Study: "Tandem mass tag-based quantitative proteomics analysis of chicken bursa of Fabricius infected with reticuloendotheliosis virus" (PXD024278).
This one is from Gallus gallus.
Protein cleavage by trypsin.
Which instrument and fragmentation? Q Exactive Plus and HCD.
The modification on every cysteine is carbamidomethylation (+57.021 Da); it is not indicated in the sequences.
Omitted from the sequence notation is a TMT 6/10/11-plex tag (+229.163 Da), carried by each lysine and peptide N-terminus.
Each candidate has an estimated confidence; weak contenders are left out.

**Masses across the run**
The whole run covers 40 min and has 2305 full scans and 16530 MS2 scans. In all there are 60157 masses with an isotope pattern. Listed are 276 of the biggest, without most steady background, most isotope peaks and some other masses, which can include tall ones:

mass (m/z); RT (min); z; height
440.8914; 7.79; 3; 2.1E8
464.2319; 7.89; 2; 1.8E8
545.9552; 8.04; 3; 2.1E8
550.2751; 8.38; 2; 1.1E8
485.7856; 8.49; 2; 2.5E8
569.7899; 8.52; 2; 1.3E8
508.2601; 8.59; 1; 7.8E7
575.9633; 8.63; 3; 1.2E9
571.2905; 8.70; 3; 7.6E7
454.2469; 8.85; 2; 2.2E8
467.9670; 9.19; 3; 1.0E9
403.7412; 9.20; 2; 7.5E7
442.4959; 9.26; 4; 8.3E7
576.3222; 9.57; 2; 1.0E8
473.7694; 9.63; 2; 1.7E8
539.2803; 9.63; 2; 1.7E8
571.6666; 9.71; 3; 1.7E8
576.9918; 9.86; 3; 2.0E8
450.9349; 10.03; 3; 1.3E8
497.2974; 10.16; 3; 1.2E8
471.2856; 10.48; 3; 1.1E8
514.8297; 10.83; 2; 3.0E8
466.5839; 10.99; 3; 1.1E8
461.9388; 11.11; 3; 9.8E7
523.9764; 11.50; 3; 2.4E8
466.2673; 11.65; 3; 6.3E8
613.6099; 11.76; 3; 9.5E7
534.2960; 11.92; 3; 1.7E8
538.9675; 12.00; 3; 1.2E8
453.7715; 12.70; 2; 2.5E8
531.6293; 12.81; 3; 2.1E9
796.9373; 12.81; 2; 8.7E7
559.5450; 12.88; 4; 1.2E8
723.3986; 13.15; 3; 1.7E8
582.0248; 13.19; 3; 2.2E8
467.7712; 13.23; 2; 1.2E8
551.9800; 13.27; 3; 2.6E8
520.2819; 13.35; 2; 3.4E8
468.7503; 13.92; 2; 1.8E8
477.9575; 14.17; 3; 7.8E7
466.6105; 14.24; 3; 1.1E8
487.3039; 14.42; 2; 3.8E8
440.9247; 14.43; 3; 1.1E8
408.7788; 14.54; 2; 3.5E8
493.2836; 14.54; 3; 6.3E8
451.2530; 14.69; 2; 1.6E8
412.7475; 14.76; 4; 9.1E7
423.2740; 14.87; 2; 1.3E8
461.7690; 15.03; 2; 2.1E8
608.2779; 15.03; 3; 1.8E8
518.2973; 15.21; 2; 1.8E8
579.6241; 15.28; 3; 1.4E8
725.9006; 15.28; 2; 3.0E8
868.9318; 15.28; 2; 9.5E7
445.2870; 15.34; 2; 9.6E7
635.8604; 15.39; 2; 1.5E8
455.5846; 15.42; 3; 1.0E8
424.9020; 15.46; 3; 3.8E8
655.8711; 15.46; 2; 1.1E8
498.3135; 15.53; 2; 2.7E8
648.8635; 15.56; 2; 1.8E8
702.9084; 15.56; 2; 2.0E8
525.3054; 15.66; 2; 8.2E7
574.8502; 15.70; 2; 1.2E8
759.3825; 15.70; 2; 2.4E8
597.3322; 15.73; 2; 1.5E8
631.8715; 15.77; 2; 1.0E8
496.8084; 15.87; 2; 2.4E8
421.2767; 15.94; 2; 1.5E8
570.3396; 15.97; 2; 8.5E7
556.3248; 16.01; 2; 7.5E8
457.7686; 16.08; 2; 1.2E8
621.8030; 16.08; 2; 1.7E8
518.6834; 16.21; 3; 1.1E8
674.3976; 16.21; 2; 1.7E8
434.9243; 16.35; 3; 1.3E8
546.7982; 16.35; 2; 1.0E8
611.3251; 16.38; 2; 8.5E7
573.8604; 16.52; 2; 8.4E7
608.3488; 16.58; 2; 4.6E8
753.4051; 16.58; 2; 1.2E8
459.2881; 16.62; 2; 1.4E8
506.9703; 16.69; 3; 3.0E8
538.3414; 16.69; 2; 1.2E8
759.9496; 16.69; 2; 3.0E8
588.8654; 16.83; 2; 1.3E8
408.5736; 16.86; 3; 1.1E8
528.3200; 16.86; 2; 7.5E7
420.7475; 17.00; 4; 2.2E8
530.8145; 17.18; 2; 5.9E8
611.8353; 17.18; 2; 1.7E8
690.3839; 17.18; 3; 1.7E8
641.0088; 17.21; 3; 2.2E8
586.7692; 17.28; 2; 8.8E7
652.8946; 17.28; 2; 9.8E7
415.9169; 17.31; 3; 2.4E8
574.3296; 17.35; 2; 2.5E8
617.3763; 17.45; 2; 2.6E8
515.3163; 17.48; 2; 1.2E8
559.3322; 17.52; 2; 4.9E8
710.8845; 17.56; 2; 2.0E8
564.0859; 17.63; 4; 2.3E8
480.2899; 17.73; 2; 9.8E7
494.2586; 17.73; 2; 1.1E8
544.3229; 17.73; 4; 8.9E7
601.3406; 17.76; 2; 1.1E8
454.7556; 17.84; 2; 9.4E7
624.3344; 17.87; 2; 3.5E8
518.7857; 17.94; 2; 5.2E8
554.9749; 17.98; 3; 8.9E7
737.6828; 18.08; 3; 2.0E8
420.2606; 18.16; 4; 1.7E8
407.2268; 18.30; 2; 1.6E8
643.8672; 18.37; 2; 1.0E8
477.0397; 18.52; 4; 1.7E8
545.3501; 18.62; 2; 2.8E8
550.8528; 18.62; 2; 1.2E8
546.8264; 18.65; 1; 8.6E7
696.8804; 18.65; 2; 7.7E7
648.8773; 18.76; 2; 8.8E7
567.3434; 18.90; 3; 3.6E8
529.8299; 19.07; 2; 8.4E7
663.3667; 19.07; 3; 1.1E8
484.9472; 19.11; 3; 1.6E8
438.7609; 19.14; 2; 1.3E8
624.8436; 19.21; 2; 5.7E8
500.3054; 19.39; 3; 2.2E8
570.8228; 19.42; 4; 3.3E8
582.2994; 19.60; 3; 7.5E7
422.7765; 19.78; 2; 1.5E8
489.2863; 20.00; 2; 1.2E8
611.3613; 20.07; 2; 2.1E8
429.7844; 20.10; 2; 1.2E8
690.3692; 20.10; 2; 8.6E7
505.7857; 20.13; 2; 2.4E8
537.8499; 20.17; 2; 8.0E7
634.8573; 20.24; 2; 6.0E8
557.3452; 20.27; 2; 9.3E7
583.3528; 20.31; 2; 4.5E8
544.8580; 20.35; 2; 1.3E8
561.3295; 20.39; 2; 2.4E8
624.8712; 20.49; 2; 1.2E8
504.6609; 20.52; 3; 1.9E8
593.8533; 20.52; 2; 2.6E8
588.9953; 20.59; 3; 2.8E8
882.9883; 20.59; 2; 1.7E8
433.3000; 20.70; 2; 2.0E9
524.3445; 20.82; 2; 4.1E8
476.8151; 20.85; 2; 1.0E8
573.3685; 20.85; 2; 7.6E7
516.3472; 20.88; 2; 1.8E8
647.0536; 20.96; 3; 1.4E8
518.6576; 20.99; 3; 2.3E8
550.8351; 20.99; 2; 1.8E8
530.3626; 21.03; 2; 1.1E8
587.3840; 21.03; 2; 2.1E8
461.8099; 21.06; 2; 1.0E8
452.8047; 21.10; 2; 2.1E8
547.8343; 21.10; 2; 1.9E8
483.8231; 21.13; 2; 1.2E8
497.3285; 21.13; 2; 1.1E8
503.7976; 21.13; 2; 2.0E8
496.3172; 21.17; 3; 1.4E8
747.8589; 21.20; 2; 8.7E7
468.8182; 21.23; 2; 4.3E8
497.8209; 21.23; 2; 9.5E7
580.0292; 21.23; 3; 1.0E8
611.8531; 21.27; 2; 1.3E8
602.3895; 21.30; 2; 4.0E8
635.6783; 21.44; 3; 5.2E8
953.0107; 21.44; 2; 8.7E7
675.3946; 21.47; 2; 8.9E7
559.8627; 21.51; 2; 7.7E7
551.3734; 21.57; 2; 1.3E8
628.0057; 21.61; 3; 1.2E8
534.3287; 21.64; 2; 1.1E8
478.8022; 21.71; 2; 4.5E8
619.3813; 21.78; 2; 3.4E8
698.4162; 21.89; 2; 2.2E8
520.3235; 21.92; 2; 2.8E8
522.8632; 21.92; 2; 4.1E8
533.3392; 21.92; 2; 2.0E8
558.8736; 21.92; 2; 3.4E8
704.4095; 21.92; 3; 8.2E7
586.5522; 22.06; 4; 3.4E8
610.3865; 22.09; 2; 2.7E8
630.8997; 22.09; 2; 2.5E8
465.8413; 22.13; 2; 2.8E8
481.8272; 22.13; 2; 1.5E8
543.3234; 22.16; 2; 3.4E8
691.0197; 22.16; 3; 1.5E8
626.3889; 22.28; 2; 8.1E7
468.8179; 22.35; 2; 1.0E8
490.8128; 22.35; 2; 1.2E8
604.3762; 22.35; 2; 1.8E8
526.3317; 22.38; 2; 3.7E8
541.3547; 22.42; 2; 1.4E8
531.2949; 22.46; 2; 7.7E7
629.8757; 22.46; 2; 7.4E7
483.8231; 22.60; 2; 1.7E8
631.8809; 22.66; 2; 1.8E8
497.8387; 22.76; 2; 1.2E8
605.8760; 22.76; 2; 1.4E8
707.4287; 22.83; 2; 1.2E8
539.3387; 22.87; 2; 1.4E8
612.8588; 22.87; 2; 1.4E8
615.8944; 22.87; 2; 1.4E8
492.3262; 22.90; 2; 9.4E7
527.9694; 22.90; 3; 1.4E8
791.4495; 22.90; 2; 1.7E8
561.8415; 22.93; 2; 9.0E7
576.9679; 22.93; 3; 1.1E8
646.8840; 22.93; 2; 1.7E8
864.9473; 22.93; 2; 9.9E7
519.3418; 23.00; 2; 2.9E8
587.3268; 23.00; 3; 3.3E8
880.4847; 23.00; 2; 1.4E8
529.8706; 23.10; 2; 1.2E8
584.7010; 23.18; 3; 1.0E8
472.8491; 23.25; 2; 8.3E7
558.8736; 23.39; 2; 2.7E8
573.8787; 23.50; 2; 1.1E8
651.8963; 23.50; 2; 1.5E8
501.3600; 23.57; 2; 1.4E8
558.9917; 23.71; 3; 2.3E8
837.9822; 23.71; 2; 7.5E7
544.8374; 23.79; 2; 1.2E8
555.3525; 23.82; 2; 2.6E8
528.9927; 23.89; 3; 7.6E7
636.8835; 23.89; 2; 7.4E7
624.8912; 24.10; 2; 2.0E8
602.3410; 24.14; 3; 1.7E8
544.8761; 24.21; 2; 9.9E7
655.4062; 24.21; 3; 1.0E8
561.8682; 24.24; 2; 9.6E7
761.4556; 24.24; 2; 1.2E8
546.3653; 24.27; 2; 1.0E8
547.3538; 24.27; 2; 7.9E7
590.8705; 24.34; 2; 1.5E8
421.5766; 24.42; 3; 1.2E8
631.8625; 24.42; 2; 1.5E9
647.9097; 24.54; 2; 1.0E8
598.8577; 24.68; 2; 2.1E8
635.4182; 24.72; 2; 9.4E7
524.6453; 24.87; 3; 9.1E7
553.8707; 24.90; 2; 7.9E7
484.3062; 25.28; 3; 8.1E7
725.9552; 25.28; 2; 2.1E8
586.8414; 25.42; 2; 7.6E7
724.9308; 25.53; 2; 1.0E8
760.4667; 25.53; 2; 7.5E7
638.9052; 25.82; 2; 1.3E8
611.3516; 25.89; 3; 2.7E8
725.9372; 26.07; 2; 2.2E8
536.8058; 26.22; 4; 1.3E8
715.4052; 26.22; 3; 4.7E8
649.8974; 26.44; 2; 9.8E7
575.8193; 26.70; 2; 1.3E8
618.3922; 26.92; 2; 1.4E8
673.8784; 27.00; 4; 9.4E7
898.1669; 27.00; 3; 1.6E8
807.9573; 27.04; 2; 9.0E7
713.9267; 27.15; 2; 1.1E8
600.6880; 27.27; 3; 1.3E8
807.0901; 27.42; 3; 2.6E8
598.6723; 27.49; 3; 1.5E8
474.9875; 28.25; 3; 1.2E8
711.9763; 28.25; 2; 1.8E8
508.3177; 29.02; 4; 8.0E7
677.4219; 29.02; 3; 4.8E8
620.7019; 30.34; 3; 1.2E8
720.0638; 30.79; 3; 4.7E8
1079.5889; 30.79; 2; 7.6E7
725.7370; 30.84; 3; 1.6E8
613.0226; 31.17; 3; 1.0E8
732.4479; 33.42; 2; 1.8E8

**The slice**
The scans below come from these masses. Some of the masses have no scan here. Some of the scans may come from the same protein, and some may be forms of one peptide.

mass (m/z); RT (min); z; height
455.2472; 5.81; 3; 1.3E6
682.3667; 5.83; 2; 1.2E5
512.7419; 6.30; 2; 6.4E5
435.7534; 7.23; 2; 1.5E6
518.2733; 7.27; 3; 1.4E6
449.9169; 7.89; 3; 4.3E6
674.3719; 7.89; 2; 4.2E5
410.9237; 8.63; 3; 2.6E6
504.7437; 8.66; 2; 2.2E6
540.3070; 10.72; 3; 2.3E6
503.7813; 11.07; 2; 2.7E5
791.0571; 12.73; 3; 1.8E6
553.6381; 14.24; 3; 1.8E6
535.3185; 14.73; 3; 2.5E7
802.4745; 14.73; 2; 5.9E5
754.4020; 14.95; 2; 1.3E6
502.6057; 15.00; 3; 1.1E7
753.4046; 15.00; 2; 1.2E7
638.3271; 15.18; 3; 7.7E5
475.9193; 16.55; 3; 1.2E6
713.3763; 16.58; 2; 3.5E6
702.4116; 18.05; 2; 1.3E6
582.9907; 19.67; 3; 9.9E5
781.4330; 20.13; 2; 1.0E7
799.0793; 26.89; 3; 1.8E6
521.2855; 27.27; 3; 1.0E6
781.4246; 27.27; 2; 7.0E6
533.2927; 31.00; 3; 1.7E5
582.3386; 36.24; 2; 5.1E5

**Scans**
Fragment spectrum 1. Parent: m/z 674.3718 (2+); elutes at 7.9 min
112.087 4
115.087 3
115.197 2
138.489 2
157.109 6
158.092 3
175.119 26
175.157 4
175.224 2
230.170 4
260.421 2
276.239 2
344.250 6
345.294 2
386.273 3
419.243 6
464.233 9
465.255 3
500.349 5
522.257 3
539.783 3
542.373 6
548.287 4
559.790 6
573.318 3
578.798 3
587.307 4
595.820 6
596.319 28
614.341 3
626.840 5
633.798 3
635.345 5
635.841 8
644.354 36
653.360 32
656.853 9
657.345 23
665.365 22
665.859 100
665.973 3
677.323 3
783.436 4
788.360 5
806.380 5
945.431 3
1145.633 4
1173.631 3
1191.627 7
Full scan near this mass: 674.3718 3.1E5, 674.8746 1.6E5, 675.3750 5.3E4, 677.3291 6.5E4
Shortlist:
1. RREEEMLR 98%
Source protein: Paraspeckle component 1 (PSPC1, Q5ZK88)
Ions assigned:
665.859	p-NH3++
175.119	y1
665.365	p-H2O++
542.373	b2
157.109	y1-H2O
419.243	y3
788.360	y6-H2O
806.380	y6
1145.633	a7
587.307	b7++
230.170	whole tag
112.087	immonium R-NH3
783.436	b4-NH3
548.287	y4
386.273	b1
945.431	y7-NH3
1173.631	b7
158.092	y1-NH3
677.323	y5
465.255	b5++
578.798	b7-NH3++
522.257	b6-NH3++

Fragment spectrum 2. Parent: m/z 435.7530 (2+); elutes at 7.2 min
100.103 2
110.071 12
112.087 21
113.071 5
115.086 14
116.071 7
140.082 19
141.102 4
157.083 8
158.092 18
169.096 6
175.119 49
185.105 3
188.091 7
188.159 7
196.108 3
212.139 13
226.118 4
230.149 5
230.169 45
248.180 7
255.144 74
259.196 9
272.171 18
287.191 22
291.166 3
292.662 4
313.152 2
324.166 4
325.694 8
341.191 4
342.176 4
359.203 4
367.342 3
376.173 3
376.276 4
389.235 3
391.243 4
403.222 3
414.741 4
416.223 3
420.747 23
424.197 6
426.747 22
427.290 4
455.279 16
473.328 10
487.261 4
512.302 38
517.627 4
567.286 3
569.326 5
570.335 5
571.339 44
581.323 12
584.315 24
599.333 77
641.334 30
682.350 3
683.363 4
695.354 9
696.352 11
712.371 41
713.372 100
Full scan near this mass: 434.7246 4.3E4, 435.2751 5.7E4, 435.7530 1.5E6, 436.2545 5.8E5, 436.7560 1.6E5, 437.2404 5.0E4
Shortlist:
1. GPAGSPR 99%
Source protein: Dynein light intermediate chain (RCJMB04_1g23, Q5ZMQ4)
Ions assigned:
599.333	b5
255.144	y2-NH3
175.119	y1
230.169	whole tag
571.339	a5
512.302	b4
584.315	y6
287.191	b1
426.747	p-H2O++
112.087	immonium R-NH3
272.171	y2
158.092	y1-NH3
455.279	b3
581.323	b5-H2O
259.196	a1
169.096	int. PA
292.662	y6++
427.290	a3
359.203	y3
341.191	y3-H2O
226.118	int. PAG
342.176	y3-NH3
487.261	y5
141.102	int. PA-CO
567.286	y6-NH3
416.223	y4
313.152	int. PAGS

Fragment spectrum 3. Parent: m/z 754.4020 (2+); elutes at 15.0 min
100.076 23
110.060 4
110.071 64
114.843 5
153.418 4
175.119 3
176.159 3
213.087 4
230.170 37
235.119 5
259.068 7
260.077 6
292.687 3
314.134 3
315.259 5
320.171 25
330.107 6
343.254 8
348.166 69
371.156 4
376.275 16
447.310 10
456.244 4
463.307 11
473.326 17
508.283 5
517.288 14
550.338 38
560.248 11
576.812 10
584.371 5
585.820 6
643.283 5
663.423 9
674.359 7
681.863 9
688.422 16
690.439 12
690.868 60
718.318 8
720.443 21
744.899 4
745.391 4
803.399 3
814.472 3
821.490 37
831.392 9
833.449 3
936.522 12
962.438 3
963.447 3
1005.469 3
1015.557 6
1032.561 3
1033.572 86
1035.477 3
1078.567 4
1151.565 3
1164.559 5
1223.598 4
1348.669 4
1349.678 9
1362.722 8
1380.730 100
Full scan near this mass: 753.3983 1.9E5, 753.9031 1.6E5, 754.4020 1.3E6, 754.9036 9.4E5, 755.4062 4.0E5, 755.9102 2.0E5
Shortlist:
1. ISEDACGAPK at M+2 45%
Source protein: Complement component 4 binding protein, membrane (C4BPM, A0A8V1A2Q9), if the peptide is right
Ions assigned:
230.170	whole tag
473.326	y2
376.275	y1
343.254	b1
674.359	b4
315.259	a1
745.391	b5
744.899	p-NH3++
963.447	b7 isotope
962.438	b7

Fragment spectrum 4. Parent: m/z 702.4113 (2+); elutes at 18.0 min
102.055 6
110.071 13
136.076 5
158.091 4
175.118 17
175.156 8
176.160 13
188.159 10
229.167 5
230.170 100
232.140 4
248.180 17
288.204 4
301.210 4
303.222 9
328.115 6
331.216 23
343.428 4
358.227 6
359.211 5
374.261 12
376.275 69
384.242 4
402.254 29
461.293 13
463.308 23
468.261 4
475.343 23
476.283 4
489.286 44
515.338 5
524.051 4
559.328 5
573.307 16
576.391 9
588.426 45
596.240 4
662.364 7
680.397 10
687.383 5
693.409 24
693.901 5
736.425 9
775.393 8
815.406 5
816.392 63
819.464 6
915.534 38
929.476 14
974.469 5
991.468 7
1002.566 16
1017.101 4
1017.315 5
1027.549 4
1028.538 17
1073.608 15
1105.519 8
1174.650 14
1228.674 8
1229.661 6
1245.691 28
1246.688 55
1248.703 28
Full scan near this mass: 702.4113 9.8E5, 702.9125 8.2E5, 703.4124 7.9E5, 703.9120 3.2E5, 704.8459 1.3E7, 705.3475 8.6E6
Shortlist:
1. TASPDDIVK 99%
Source protein: HBS1 like translational GTPase (HBS1L, A0A8V0XPX1)
Ions assigned:
230.170	whole tag
376.275	y1
816.392	b6
588.426	y3
489.286	b3
915.534	y6
402.254	b2
693.409	p-H2O++
475.343	y2
331.216	b1
1028.538	b8
1002.566	y7
1073.608	y8
929.476	b7
461.293	a3
374.261	a2
303.222	a1
328.115	int. PDD
693.901	p-NH3++
384.242	b2-H2O

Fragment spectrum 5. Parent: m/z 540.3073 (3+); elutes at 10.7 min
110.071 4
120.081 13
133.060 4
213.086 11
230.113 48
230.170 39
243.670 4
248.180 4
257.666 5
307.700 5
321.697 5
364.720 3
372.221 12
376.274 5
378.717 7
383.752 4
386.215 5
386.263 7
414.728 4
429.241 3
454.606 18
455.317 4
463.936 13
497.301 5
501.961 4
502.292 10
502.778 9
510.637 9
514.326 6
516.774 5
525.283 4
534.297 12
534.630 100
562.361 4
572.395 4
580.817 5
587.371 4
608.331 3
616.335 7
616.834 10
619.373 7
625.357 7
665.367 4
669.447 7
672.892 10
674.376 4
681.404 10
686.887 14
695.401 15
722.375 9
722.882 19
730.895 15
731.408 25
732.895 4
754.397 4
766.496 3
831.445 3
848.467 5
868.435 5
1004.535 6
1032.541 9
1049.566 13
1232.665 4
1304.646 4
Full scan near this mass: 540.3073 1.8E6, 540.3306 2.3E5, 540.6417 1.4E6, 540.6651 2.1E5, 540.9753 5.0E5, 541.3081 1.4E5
Shortlist:
1. RQQEGGFKPN 99%
Source protein: Paraspeckle component 1 (PSPC1, Q5ZK88)
Ions assigned:
534.630	p-NH3+++
230.113	y2
230.170	whole tag
695.401	b8++
686.887	b8-NH3++
120.081	immonium F
534.297	p-H2O+++
213.086	y2-NH3
1032.541	b7
625.357	b3-NH3
619.373	int. GGFK
514.326	b2
848.467	y6
386.215	b4++
868.435	b6-NH3
497.301	b2-NH3
516.774	b7++
257.666	b2++
321.697	b3++
133.060	y1
455.317	int. KP
414.728	b5++
754.397	b4-NH3
587.371	y3
831.445	y6-NH3

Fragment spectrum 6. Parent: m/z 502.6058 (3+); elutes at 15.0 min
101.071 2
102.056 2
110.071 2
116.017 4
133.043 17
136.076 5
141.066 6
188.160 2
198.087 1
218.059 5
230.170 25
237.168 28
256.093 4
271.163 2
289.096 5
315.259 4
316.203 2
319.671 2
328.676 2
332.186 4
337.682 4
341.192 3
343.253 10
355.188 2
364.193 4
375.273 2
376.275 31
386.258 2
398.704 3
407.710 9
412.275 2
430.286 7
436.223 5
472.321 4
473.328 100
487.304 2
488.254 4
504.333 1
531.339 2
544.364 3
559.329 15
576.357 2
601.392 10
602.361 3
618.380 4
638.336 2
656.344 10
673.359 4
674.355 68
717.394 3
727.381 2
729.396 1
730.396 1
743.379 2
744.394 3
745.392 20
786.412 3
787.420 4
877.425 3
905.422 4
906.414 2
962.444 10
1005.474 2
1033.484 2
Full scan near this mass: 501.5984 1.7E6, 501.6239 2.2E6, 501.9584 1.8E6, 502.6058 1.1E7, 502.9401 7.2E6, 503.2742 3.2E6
Shortlist:
1. ISEDACGAPK 99%
Source protein: Complement component 4 binding protein, membrane (C4BPM, A0A8V1A2Q9)
Ions assigned:
473.328	y2
674.355	b4
376.275	y1
237.168	y2++
230.170	whole tag
745.392	b5
133.043	immonium C(cam)
559.329	b3
601.392	y4
343.253	b1
962.444	b7
656.344	b4-H2O
430.286	b2
218.059	int. CG
289.096	int. ACG
905.422	b6
315.259	a1
877.425	a6
544.364	y3
744.394	y5-NH3
717.394	a5
102.056	immonium E
412.275	b2-H2O
727.381	b5-H2O
1033.484	b8

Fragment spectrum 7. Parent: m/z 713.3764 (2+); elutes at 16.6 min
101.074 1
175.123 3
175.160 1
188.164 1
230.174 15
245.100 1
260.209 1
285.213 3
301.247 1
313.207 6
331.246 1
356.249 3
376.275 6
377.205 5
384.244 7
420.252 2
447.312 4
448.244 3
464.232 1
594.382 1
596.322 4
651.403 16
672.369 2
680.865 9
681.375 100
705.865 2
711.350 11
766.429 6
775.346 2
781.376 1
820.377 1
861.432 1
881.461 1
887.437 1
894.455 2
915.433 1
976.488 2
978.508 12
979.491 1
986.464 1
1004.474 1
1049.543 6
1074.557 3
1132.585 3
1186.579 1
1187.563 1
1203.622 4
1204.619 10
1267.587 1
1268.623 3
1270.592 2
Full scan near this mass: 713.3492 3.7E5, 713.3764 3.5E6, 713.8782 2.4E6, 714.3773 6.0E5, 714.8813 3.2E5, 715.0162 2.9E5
Shortlist:
1. M(+15.99)APDDGFAK 99%
Source protein: Aspartate beta-hydroxylase (ASPH, A0A8V0XMH1)
Ions assigned:
681.375	p-CH4SO++
651.403	y4
978.508	y7
711.350	b5-CH4SO
384.244	b2-CH4SO
376.275	y1
1049.543	y8
766.429	y5
377.205	b1
447.312	y2
596.322	b4-CH4SO
448.244	b2
775.346	b5
420.252	a2
594.382	y3
881.461	y6

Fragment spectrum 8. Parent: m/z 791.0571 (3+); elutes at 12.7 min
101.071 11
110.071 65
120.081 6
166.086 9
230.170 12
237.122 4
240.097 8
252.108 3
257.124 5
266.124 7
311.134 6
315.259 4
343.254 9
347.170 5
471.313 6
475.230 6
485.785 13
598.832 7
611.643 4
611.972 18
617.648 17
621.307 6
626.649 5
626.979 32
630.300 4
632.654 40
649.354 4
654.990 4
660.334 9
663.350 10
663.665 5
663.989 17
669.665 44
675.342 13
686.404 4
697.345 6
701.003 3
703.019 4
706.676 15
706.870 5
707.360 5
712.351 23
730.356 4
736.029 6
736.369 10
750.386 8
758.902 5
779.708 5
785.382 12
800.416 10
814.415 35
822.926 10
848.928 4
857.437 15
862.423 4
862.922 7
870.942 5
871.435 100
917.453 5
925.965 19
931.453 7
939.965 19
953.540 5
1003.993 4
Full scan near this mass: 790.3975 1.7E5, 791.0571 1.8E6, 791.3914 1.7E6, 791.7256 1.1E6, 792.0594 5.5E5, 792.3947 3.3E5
Shortlist:
1. LQTNQRPEESSQNHQQAF 99%
Source protein: Fetuin B (FETUB, A0A8V0YUY5)
Ions assigned:
871.435	b13++
110.071	immonium H
814.415	b12++
939.965	b14++
485.785	b6++
230.170	whole tag
785.382	p-NH3+++
101.071	immonium Q
663.350	b9++
166.086	y1
343.254	b1
750.386	b11++
862.922	b13-NH3++
931.453	b14-NH3++
598.832	b8++
266.124	int. HQ
475.230	y4-H2O
120.081	immonium F
471.313	b2
706.870	b10++
347.170	y3-H2O
257.124	int. QQ
953.540	b6-NH3
237.122	y2
630.300	y5
862.423	b13-H2O++
1003.993	b15++
315.259	a1
686.404	b4
252.108	int. NH

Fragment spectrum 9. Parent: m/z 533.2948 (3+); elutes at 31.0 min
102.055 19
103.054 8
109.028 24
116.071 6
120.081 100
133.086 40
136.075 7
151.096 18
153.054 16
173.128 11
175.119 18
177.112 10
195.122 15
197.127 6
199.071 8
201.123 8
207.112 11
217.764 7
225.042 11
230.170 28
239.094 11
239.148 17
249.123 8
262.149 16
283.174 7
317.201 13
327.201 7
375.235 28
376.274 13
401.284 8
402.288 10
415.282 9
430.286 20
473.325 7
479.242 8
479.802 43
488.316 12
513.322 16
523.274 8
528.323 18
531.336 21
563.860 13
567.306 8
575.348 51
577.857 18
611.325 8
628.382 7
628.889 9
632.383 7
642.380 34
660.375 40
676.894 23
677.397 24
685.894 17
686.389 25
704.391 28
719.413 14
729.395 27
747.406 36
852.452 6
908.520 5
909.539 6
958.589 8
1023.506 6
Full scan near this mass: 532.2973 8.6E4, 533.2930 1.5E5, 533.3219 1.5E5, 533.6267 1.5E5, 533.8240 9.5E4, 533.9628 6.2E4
Shortlist:
1. SLTESFESILSR 99%
Source protein: TBC1 domain family member 1 (TBC1D1, A0A8V0YRV2)
Ions assigned:
120.081	immonium F
575.348	y5
660.375	b4
747.406	b5
704.391	y6
230.170	whole tag
375.235	y3
729.395	b5-H2O
686.389	y6-H2O
531.336	b3
430.286	b2
102.055	immonium E
175.119	y1
513.322	b3-H2O
262.149	y2
719.413	a5
317.201	b1
488.316	y4
173.128	int. SI-CO
402.288	a2
201.123	int. SI
632.383	a4
1023.506	b7

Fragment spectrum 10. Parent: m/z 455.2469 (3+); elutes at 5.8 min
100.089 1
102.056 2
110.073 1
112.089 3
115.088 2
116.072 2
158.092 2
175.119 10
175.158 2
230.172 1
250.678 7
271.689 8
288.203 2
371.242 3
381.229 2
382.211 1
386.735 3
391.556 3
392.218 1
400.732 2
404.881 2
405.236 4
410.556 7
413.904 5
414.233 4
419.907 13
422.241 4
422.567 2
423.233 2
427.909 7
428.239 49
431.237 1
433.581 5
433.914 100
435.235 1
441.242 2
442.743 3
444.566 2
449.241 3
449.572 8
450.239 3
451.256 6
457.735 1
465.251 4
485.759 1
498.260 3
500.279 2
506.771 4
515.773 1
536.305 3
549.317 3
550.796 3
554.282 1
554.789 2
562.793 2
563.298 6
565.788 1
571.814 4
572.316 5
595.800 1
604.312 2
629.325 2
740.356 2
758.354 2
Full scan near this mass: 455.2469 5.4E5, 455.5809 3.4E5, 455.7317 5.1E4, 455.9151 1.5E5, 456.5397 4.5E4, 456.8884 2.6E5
Against scan 1, this peptide measures about 15.99 Da heavier. Recurring here: scan 1's b5++ and y1. Shifted by that mass: scan 1's y3 to 435.235.
Shortlist:
1. RREEEM(+15.99)LR 90%
Source protein: Paraspeckle component 1 (PSPC1, Q5ZK88)
Ions assigned:
433.914	p-CH4SO+++
175.119	y1
271.689	b2++
449.572	p-NH3+++
465.251	b5++
371.242	y3-CH4SO
449.241	p-H2O+++
629.325	y5-CH4SO
400.732	b4++
500.279	y4-CH4SO
158.092	y1-NH3
288.203	y2
435.235	y3
230.172	whole tag
392.218	b4-NH3++

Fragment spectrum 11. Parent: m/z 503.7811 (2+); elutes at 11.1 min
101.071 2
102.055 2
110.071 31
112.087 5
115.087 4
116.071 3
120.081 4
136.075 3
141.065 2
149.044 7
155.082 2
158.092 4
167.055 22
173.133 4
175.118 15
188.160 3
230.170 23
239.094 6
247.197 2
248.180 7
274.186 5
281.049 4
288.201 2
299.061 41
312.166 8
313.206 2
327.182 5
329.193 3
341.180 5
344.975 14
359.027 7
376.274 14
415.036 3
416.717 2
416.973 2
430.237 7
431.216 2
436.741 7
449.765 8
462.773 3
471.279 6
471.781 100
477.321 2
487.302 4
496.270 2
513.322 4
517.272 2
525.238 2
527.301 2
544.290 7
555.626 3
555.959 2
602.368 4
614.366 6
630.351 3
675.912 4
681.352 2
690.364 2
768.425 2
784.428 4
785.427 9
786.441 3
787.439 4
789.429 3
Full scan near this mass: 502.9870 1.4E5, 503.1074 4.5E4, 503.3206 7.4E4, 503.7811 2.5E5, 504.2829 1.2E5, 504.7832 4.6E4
Shortlist:
1. M(+15.99)LSTPGR 90%
Source protein: TBC1 domain family member 1 (TBC1D1, A0A8V0YRV2)
Ions assigned:
471.781	p-CH4SO++
230.170	whole tag
175.118	y1
312.166	y3-NH3
430.237	y4
614.366	b4-CH4SO
112.087	immonium R-NH3
513.322	b3-CH4SO
158.092	y1-NH3
329.193	y3
630.351	y6
517.272	y5

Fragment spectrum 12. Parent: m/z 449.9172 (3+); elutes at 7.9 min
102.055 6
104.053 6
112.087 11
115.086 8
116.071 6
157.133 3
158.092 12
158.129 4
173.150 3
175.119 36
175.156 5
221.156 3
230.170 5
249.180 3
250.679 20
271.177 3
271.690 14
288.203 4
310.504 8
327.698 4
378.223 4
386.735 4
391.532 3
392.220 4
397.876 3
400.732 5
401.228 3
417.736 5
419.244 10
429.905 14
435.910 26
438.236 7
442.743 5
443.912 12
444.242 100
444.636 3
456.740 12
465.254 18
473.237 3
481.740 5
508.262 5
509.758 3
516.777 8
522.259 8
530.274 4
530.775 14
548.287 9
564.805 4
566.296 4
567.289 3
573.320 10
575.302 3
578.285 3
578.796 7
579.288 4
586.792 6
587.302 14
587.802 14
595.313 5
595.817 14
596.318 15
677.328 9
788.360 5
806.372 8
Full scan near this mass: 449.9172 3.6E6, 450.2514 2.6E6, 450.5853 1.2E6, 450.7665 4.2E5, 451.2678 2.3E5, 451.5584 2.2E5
The same neutral mass as scan 1, in a different charge state and at about the same time. The peaks in common include that scan's b5++, y1, y3, y4, y5 and y6.
Shortlist:
1. RREEEMLR 99%
Source protein: Paraspeckle component 1 (PSPC1, Q5ZK88)
Ions assigned:
444.242	p-NH3+++
175.119	y1
465.254	b5++
271.690	b2++
530.775	b6++
443.912	p-H2O+++
158.092	y1-NH3
456.740	b5-NH3++
112.087	immonium R-NH3
419.244	y3
548.287	y4
677.328	y5
806.372	y6
522.259	b6-NH3++
104.053	immonium M
102.055	immonium E
788.360	y6-H2O
481.740	y7++
230.170	whole tag
400.732	b4++
530.274	y4-H2O
288.203	y2
327.698	b3-NH3++
392.220	b4-NH3++
271.177	y2-NH3

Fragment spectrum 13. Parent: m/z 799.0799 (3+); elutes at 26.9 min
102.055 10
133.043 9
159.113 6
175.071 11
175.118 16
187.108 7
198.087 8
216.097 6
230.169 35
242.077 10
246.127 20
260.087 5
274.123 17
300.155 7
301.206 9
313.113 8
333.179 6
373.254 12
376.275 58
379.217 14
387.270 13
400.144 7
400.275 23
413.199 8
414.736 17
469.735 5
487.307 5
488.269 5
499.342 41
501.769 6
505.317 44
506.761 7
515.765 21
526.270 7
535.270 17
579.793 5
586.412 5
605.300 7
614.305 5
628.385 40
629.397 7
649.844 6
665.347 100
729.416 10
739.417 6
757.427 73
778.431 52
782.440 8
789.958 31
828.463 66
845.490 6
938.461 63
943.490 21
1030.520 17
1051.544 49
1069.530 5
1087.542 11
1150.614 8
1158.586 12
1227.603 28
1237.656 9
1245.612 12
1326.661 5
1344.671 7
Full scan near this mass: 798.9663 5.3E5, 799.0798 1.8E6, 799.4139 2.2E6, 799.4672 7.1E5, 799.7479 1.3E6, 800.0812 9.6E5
Shortlist:
1. AVVEEAN(+0.98)SGASVLCLCEK 99%
Source protein: Proliferation-associated protein 2G4 (PA2G4, A0A1D5P7C6)
Ions assigned:
665.347	y3
757.427	b5
828.463	b6
938.461	y5
376.275	y1
778.431	y4
1051.544	y6
505.317	y2
499.342	b3
628.385	b4
230.169	whole tag
1227.603	b11-H2O
400.275	b2
943.490	b7
246.127	int. LC-CO
274.123	int. LC
1030.520	b8
1245.612	b11
1158.586	b10
1087.542	b9
242.077	int. N(+0.98)SG-H2O
102.055	immonium E
133.043	immonium C(cam)
1237.656	y8
301.206	b1
198.087	int. SGA-H2O
1150.614	y7
1344.671	b12
526.270	y6++
187.108	int. SV
333.179	y3++
159.113	int. SV-CO
216.097	int. SGA
739.417	b5-H2O
469.735	y5++
487.307	y2-H2O
1069.530	b9-H2O
260.087	int. N(+0.98)SG
1326.661	b12-H2O

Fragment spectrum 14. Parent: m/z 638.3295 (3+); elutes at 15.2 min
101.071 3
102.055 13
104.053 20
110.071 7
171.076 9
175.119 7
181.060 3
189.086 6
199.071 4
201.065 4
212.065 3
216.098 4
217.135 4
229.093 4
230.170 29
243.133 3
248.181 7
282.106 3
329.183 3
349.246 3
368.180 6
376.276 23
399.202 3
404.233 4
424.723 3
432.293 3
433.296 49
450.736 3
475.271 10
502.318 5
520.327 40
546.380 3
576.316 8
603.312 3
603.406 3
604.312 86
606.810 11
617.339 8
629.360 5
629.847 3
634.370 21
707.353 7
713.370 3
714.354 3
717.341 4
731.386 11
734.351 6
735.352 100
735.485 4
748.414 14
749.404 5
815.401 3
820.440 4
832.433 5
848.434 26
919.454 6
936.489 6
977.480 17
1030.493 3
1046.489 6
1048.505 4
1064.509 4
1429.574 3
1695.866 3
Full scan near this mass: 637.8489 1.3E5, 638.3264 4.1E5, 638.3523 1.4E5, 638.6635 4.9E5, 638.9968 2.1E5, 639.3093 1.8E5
Shortlist:
1. SSAEMIESTNNSGK 99%
Source protein: Zinc finger MYM-type containing 4 (ZMYM4, A0A8V0YM13)
Ions assigned:
735.352	b5
604.312	b4
433.296	y2
520.327	y3
230.170	whole tag
848.434	b6
376.276	y1
634.370	y4
104.053	immonium M
977.480	b7
748.414	y5
102.055	immonium E
731.386	y5-NH3
475.271	b3
171.076	int. ST-H2O
576.316	a4
617.339	y4-NH3
707.353	a5
936.489	y7
189.086	int. ST
832.433	y6-NH3
502.318	y3-H2O
1048.505	y8-NH3
229.093	int. NN
820.440	a6
216.098	int. TN
1064.509	b8
717.341	b5-H2O
404.233	b2
243.133	int. IE

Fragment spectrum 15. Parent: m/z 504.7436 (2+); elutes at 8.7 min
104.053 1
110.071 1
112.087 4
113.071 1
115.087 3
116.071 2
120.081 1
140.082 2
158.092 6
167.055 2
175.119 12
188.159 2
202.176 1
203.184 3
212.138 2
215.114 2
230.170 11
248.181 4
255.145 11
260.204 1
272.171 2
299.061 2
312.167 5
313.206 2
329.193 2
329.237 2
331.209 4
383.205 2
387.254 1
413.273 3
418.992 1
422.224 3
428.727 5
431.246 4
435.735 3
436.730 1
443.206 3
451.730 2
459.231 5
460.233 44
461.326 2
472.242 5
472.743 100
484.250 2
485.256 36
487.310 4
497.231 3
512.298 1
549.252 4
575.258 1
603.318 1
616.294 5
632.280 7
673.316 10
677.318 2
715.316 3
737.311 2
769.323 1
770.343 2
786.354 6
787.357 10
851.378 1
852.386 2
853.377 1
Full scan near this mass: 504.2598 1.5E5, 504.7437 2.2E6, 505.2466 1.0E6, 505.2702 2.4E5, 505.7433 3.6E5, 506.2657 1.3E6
Shortlist:
1. M(+15.99)GDMGPR 99%
Source protein: Paraspeckle component 1 (PSPC1, Q5ZK88)
Ions assigned:
472.743	p-CH4SO++
460.233	y4
485.256	b3-CH4SO
175.119	y1
230.170	whole tag
255.145	y2-NH3
673.316	b5-CH4SO
632.280	y6
158.092	y1-NH3
312.167	y3-NH3
616.294	b4-CH4SO
549.252	b3
112.087	immonium R-NH3
443.206	y4-NH3
272.171	y2
329.193	y3
737.311	b5
104.053	immonium M
575.258	y5

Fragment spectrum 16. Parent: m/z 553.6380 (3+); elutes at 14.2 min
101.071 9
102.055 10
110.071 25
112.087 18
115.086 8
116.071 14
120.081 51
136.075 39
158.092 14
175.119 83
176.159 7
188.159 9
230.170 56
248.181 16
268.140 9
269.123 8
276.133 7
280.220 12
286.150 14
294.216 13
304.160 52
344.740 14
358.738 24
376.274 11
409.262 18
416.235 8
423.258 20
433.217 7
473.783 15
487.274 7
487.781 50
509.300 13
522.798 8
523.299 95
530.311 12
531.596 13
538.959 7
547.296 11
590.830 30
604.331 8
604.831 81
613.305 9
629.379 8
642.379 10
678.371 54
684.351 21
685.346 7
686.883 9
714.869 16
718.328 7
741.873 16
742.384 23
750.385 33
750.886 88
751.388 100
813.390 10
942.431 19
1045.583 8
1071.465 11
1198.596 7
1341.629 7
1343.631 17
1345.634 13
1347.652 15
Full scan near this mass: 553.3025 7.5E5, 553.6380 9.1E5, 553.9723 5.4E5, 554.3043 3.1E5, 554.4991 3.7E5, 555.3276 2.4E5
Shortlist:
1. KEEEAYFQR at M+1 99%
Source protein: Pre-mRNA-splicing factor 18 (PRPF18, A0A8V0XQ85)
Ions assigned:
523.299	b5++
175.119	y1
604.831	b6++
230.170	whole tag
678.371	b7++
120.081	immonium F
487.781	b4++
136.075	immonium Y
358.738	b2++
742.384	b8++
684.351	y5
423.258	b3++
942.431	y7
112.087	immonium R-NH3
286.150	y2-NH3
158.092	y1-NH3
294.216	b1++
1071.465	y8
547.296	p-H2O+++
813.390	y6
102.055	immonium E
101.071	immonium Q
613.305	y4
1045.583	b5
276.133	int. FQ
433.217	y3-NH3

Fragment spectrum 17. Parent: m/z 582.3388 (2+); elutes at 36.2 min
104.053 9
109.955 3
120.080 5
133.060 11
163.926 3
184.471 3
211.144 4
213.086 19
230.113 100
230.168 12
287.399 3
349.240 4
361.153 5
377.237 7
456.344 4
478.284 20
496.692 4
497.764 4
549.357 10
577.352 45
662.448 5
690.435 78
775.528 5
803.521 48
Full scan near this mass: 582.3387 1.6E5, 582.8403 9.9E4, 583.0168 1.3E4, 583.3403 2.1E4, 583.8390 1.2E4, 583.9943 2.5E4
Shortlist:
1. FTVLLMPN 99%
Source protein: Proliferation-associated protein 2G4 (PA2G4, A0A1D5P7C6)
Ions assigned:
230.113	y2
690.435	b4
803.521	b5
577.352	b3
478.284	b2
213.086	y2-NH3
230.168	whole tag
133.060	y1
549.357	a3
104.053	immonium M
377.237	b1
120.080	immonium F
361.153	y3
775.528	a5
349.240	a1

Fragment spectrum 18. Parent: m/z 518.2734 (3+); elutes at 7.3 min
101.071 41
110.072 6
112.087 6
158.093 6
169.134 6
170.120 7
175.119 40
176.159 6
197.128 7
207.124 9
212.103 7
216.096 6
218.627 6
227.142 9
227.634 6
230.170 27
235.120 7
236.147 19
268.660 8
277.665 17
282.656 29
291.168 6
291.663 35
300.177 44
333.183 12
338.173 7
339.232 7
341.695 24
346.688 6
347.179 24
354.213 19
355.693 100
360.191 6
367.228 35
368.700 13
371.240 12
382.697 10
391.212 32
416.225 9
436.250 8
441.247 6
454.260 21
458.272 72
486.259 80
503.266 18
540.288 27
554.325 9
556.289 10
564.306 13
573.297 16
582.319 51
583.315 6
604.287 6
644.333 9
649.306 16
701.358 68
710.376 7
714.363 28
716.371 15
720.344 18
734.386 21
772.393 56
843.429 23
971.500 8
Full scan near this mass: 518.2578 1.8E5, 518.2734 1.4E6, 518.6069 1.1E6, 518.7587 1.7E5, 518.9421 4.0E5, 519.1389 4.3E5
Shortlist:
1. HSQQAAGADSPVR 99%
Source protein: TBC1 domain family member 1 (TBC1D1, A0A8V0YRV2)
Ions assigned:
355.693	b4++
458.272	y4
701.358	y7
772.393	y8
582.319	b3
101.071	immonium Q
175.119	y1
291.663	b3++
367.228	b1
391.212	b5++
282.656	b3-H2O++
230.170	whole tag
347.179	b4-NH3++
843.429	y9
454.260	b2
354.213	y3-NH3
573.297	y5
564.306	b3-H2O
371.240	y3
382.697	b5-NH3++
644.333	y6
554.325	a3
436.250	b2-H2O
197.128	int. PV
710.376	b4
339.232	a1
112.087	immonium R-NH3
110.072	immonium H
158.093	y1-NH3
346.688	b4-H2O++
216.096	int. SQ
441.247	y4-NH3
169.134	int. PV-CO
218.627	b2-H2O++
227.634	b2++

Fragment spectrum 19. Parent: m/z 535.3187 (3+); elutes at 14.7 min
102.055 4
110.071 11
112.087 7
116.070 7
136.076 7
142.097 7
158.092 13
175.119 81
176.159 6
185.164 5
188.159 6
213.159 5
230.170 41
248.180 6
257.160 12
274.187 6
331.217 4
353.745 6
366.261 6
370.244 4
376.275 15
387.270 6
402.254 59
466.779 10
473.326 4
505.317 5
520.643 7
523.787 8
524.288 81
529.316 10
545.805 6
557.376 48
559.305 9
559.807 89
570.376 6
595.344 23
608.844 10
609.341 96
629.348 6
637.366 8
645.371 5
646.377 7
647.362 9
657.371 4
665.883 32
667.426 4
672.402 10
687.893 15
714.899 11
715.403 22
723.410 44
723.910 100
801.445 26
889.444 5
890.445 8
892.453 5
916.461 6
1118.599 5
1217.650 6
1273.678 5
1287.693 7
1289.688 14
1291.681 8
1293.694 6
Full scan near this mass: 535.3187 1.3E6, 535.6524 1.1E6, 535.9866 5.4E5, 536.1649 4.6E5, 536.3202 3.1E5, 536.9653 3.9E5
Shortlist:
1. TKDEDAVIVR 99%
Source protein: HBS1 like translational GTPase (HBS1L, A0A8V0XPX1)
Ions assigned:
609.341	b7++
559.807	b6++
524.288	b5++
175.119	y1
402.254	b3++
557.376	y5
230.170	whole tag
665.883	b8++
801.445	y7
158.092	y1-NH3
257.160	y2-NH3
529.316	p-H2O+++
672.402	y6
466.779	b4++
637.366	y9++
112.087	immonium R-NH3
274.187	y2
387.270	y3
1118.599	b6
185.164	int. VI-CO
213.159	int. VI
102.055	immonium E
331.217	b1
657.371	b8-NH3++
370.244	y3-NH3

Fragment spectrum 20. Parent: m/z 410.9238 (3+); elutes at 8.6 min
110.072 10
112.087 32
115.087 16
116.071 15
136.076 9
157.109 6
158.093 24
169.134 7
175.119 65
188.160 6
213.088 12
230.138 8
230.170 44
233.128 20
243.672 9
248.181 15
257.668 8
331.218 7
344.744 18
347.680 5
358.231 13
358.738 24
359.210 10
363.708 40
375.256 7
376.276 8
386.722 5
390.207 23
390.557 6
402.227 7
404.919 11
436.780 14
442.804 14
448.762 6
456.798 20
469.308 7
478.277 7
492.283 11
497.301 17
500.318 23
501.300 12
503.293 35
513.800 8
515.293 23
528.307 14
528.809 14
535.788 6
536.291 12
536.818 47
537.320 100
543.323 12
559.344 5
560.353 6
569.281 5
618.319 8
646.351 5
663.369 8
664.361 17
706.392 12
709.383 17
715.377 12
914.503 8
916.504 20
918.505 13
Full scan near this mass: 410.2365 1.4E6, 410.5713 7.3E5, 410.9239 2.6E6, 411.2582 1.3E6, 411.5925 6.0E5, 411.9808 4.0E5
Shortlist:
1. EKPVSGR 95%
Source protein: Proliferation-associated protein 2G4 (PA2G4, A0A1D5P7C6)
Ions assigned:
175.119	y1
230.170	whole tag
112.087	immonium R-NH3
358.738	b2++
158.093	y1-NH3
515.293	y5
500.318	b5++
456.798	b4++
436.780	y6++
404.919	p-H2O+++
359.210	b1
331.218	a1
157.109	y1-H2O
Probably co-isolated: QRPDLGSAR, 3+, precursor 410.24. Ions: y4 390.207, y5 503.293, y6 618.319, y7 715.377

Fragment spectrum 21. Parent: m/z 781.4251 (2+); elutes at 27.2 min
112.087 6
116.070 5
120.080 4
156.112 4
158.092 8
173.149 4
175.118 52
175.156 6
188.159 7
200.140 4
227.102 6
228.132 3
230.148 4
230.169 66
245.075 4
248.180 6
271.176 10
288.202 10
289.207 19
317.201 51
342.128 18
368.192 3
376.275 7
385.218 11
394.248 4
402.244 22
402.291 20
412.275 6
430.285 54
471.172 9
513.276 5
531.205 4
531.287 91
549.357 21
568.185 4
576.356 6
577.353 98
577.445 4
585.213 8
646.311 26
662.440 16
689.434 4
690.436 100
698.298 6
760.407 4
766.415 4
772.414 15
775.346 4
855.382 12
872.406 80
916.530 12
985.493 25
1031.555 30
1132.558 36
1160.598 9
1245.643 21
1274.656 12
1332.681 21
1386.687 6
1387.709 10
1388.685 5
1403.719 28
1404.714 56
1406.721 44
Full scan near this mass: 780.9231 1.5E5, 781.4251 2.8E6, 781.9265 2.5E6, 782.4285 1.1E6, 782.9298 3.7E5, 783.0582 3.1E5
Shortlist:
1. SLFLPEDENLR 99%
Source protein: Aspartate beta-hydroxylase (ASPH, A0A8V0XMH1)
Ions assigned:
690.436	b4
577.353	b3
531.287	y4
872.406	y7
230.169	whole tag
430.285	b2
175.118	y1
317.201	b1
1132.558	y9
1031.555	b7
646.311	y5
985.493	y8
402.244	y3
549.357	a3
1245.643	y10
402.291	a2
289.207	a1
342.128	int. PED
662.440	a4
772.414	p-H2O++
855.382	y7-NH3
916.530	b6
385.218	y3-NH3
271.176	y2-NH3
288.202	y2
1160.598	b8
471.172	int. PEDE
585.213	int. PEDEN
158.092	y1-NH3
227.102	int. PE
698.298	int. PEDENL
112.087	immonium R-NH3
412.275	b2-H2O
513.276	y4-H2O
245.075	int. ED
120.080	immonium F
200.140	int. NL-CO
228.132	int. NL

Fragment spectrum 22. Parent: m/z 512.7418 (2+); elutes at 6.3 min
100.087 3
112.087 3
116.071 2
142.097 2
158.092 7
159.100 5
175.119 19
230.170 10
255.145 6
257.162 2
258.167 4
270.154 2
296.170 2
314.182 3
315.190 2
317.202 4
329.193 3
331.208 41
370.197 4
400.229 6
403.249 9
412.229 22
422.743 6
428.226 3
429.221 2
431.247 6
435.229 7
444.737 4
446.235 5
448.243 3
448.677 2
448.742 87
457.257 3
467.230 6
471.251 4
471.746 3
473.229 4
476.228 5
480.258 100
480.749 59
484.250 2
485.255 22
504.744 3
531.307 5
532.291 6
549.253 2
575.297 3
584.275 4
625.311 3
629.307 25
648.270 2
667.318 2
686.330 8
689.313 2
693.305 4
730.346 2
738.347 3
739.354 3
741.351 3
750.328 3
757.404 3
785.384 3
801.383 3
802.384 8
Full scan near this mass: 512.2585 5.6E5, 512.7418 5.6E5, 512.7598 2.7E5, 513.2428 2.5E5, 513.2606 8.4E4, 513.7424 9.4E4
Compared with scan 15, this peptide measures about 16.00 Da heavier. Shared peaks include scan 15's b3, y1 and y3. Shifted by that mass: that scan's y4 to 476.228, y6 to 648.270.
Shortlist:
1. M(+15.99)GDM(+15.99)GPR 90%
Source protein: Paraspeckle component 1 (PSPC1, Q5ZK88)
Ions assigned:
485.255	b3-CH4SO
412.229	y4-CH4SO
175.119	y1
230.170	whole tag
158.092	y1-NH3
255.145	y2-NH3
476.228	y4
584.275	y6-CH4SO
112.087	immonium R-NH3
329.193	y3
689.313	b5-CH4SO
549.253	b3
648.270	y6

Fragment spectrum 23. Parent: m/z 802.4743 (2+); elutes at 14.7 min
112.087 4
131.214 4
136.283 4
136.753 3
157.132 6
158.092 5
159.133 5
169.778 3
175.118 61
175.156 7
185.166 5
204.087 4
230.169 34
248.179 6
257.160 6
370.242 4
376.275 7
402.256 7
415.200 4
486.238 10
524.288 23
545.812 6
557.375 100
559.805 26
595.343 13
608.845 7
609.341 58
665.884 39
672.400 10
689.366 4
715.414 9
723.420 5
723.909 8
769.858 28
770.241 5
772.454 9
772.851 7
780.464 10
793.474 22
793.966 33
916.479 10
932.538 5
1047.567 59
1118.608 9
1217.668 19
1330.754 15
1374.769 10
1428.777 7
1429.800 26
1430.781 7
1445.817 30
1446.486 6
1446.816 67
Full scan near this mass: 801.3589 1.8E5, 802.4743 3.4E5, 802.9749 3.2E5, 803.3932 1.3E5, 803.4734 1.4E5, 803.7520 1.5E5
The same neutral mass as scan 19, at another charge and at about the same time. Recurring here: that scan's b5++, b6, b6++, b7++, b8++, y1, y5 and y6.
Shortlist:
1. TKDEDAVIVR 99%
Source protein: HBS1 like translational GTPase (HBS1L, A0A8V0XPX1)
Ions assigned:
557.375	y5
175.118	y1
1047.567	b5
609.341	b7++
665.884	b8++
230.169	whole tag
793.966	p-NH3++
559.805	b6++
524.288	b5++
793.474	p-H2O++
1217.668	b7
1330.754	b8
672.400	y6
916.479	y8
715.414	b9++
1118.608	b6
257.160	y2-NH3
158.092	y1-NH3
932.538	b4
370.242	y3-NH3
112.087	immonium R-NH3

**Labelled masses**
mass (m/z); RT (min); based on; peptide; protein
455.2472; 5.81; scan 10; RREEEM(+15.99)LR; PSPC1
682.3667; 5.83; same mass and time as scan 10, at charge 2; RREEEM(+15.99)LR; PSPC1
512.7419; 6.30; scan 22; M(+15.99)GDM(+15.99)GPR; PSPC1
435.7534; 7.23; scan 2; GPAGSPR; Dynein light intermediate chain (Q5ZMQ4)
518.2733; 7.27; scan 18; HSQQAAGADSPVR; TBC1D1
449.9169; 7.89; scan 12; RREEEMLR; PSPC1
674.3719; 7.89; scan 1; RREEEMLR; PSPC1
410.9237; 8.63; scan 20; EKPVSGR; PA2G4
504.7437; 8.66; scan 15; M(+15.99)GDMGPR; PSPC1
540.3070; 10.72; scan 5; RQQEGGFKPN; PSPC1
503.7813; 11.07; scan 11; M(+15.99)LSTPGR; TBC1D1
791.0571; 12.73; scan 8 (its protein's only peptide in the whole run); LQTNQRPEESSQNHQQAF; FETUB (rests on one peptide)
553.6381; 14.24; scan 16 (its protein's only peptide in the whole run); KEEEAYFQR at M+1; PRPF18 (rests on one peptide)
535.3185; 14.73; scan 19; TKDEDAVIVR; HBS1L
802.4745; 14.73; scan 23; TKDEDAVIVR; HBS1L
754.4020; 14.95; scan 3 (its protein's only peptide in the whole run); ISEDACGAPK at M+2 (only a guess); C4BPM, if the peptide is right (rests on one peptide)
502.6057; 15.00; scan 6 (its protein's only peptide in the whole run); ISEDACGAPK; C4BPM (rests on one peptide)
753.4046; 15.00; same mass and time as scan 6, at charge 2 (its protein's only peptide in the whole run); ISEDACGAPK; C4BPM (rests on one peptide)
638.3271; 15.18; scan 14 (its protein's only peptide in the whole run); SSAEMIESTNNSGK; ZMYM4 (rests on one peptide)
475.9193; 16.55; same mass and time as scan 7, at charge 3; M(+15.99)APDDGFAK; ASPH
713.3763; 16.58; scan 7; M(+15.99)APDDGFAK; ASPH
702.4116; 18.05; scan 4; TASPDDIVK; HBS1L
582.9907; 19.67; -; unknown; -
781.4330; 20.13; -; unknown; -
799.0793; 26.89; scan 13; AVVEEAN(+0.98)SGASVLCLCEK; PA2G4
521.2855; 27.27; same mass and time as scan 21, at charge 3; SLFLPEDENLR; ASPH
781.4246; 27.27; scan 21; SLFLPEDENLR; ASPH
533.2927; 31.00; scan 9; SLTESFESILSR; TBC1D1
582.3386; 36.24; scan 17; FTVLLMPN; PA2G4

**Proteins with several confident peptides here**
- Scans 1, 5, 10, 12, 15 and 22: 3 peptides of Paraspeckle component 1 (PSPC1, Q5ZK88). These scans cover residues 357-364, 373-382 and 393-399 of its 523 residues.
- Scans 4, 19 and 23: 2 peptides of HBS1 like translational GTPase (HBS1L, A0A8V0XPX1). These scans cover residues 124-133 and 608-616 of its 626 residues.
- Scans 7 and 21: 2 peptides of Aspartate beta-hydroxylase (ASPH, A0A8V0XMH1). These scans cover residues 492-500 and 619-629 of its 767 residues.
- Scans 9, 11 and 18: 3 peptides of TBC1 domain family member 1 (TBC1D1, A0A8V0YRV2). These scans cover residues 527-538, 754-766 and 888-894 of its 1278 residues.
- Scans 13, 17 and 20: 3 peptides of Proliferation-associated protein 2G4 (PA2G4, A0A1D5P7C6). These scans cover residues 34-51, 132-138 and 321-328 of its 394 residues.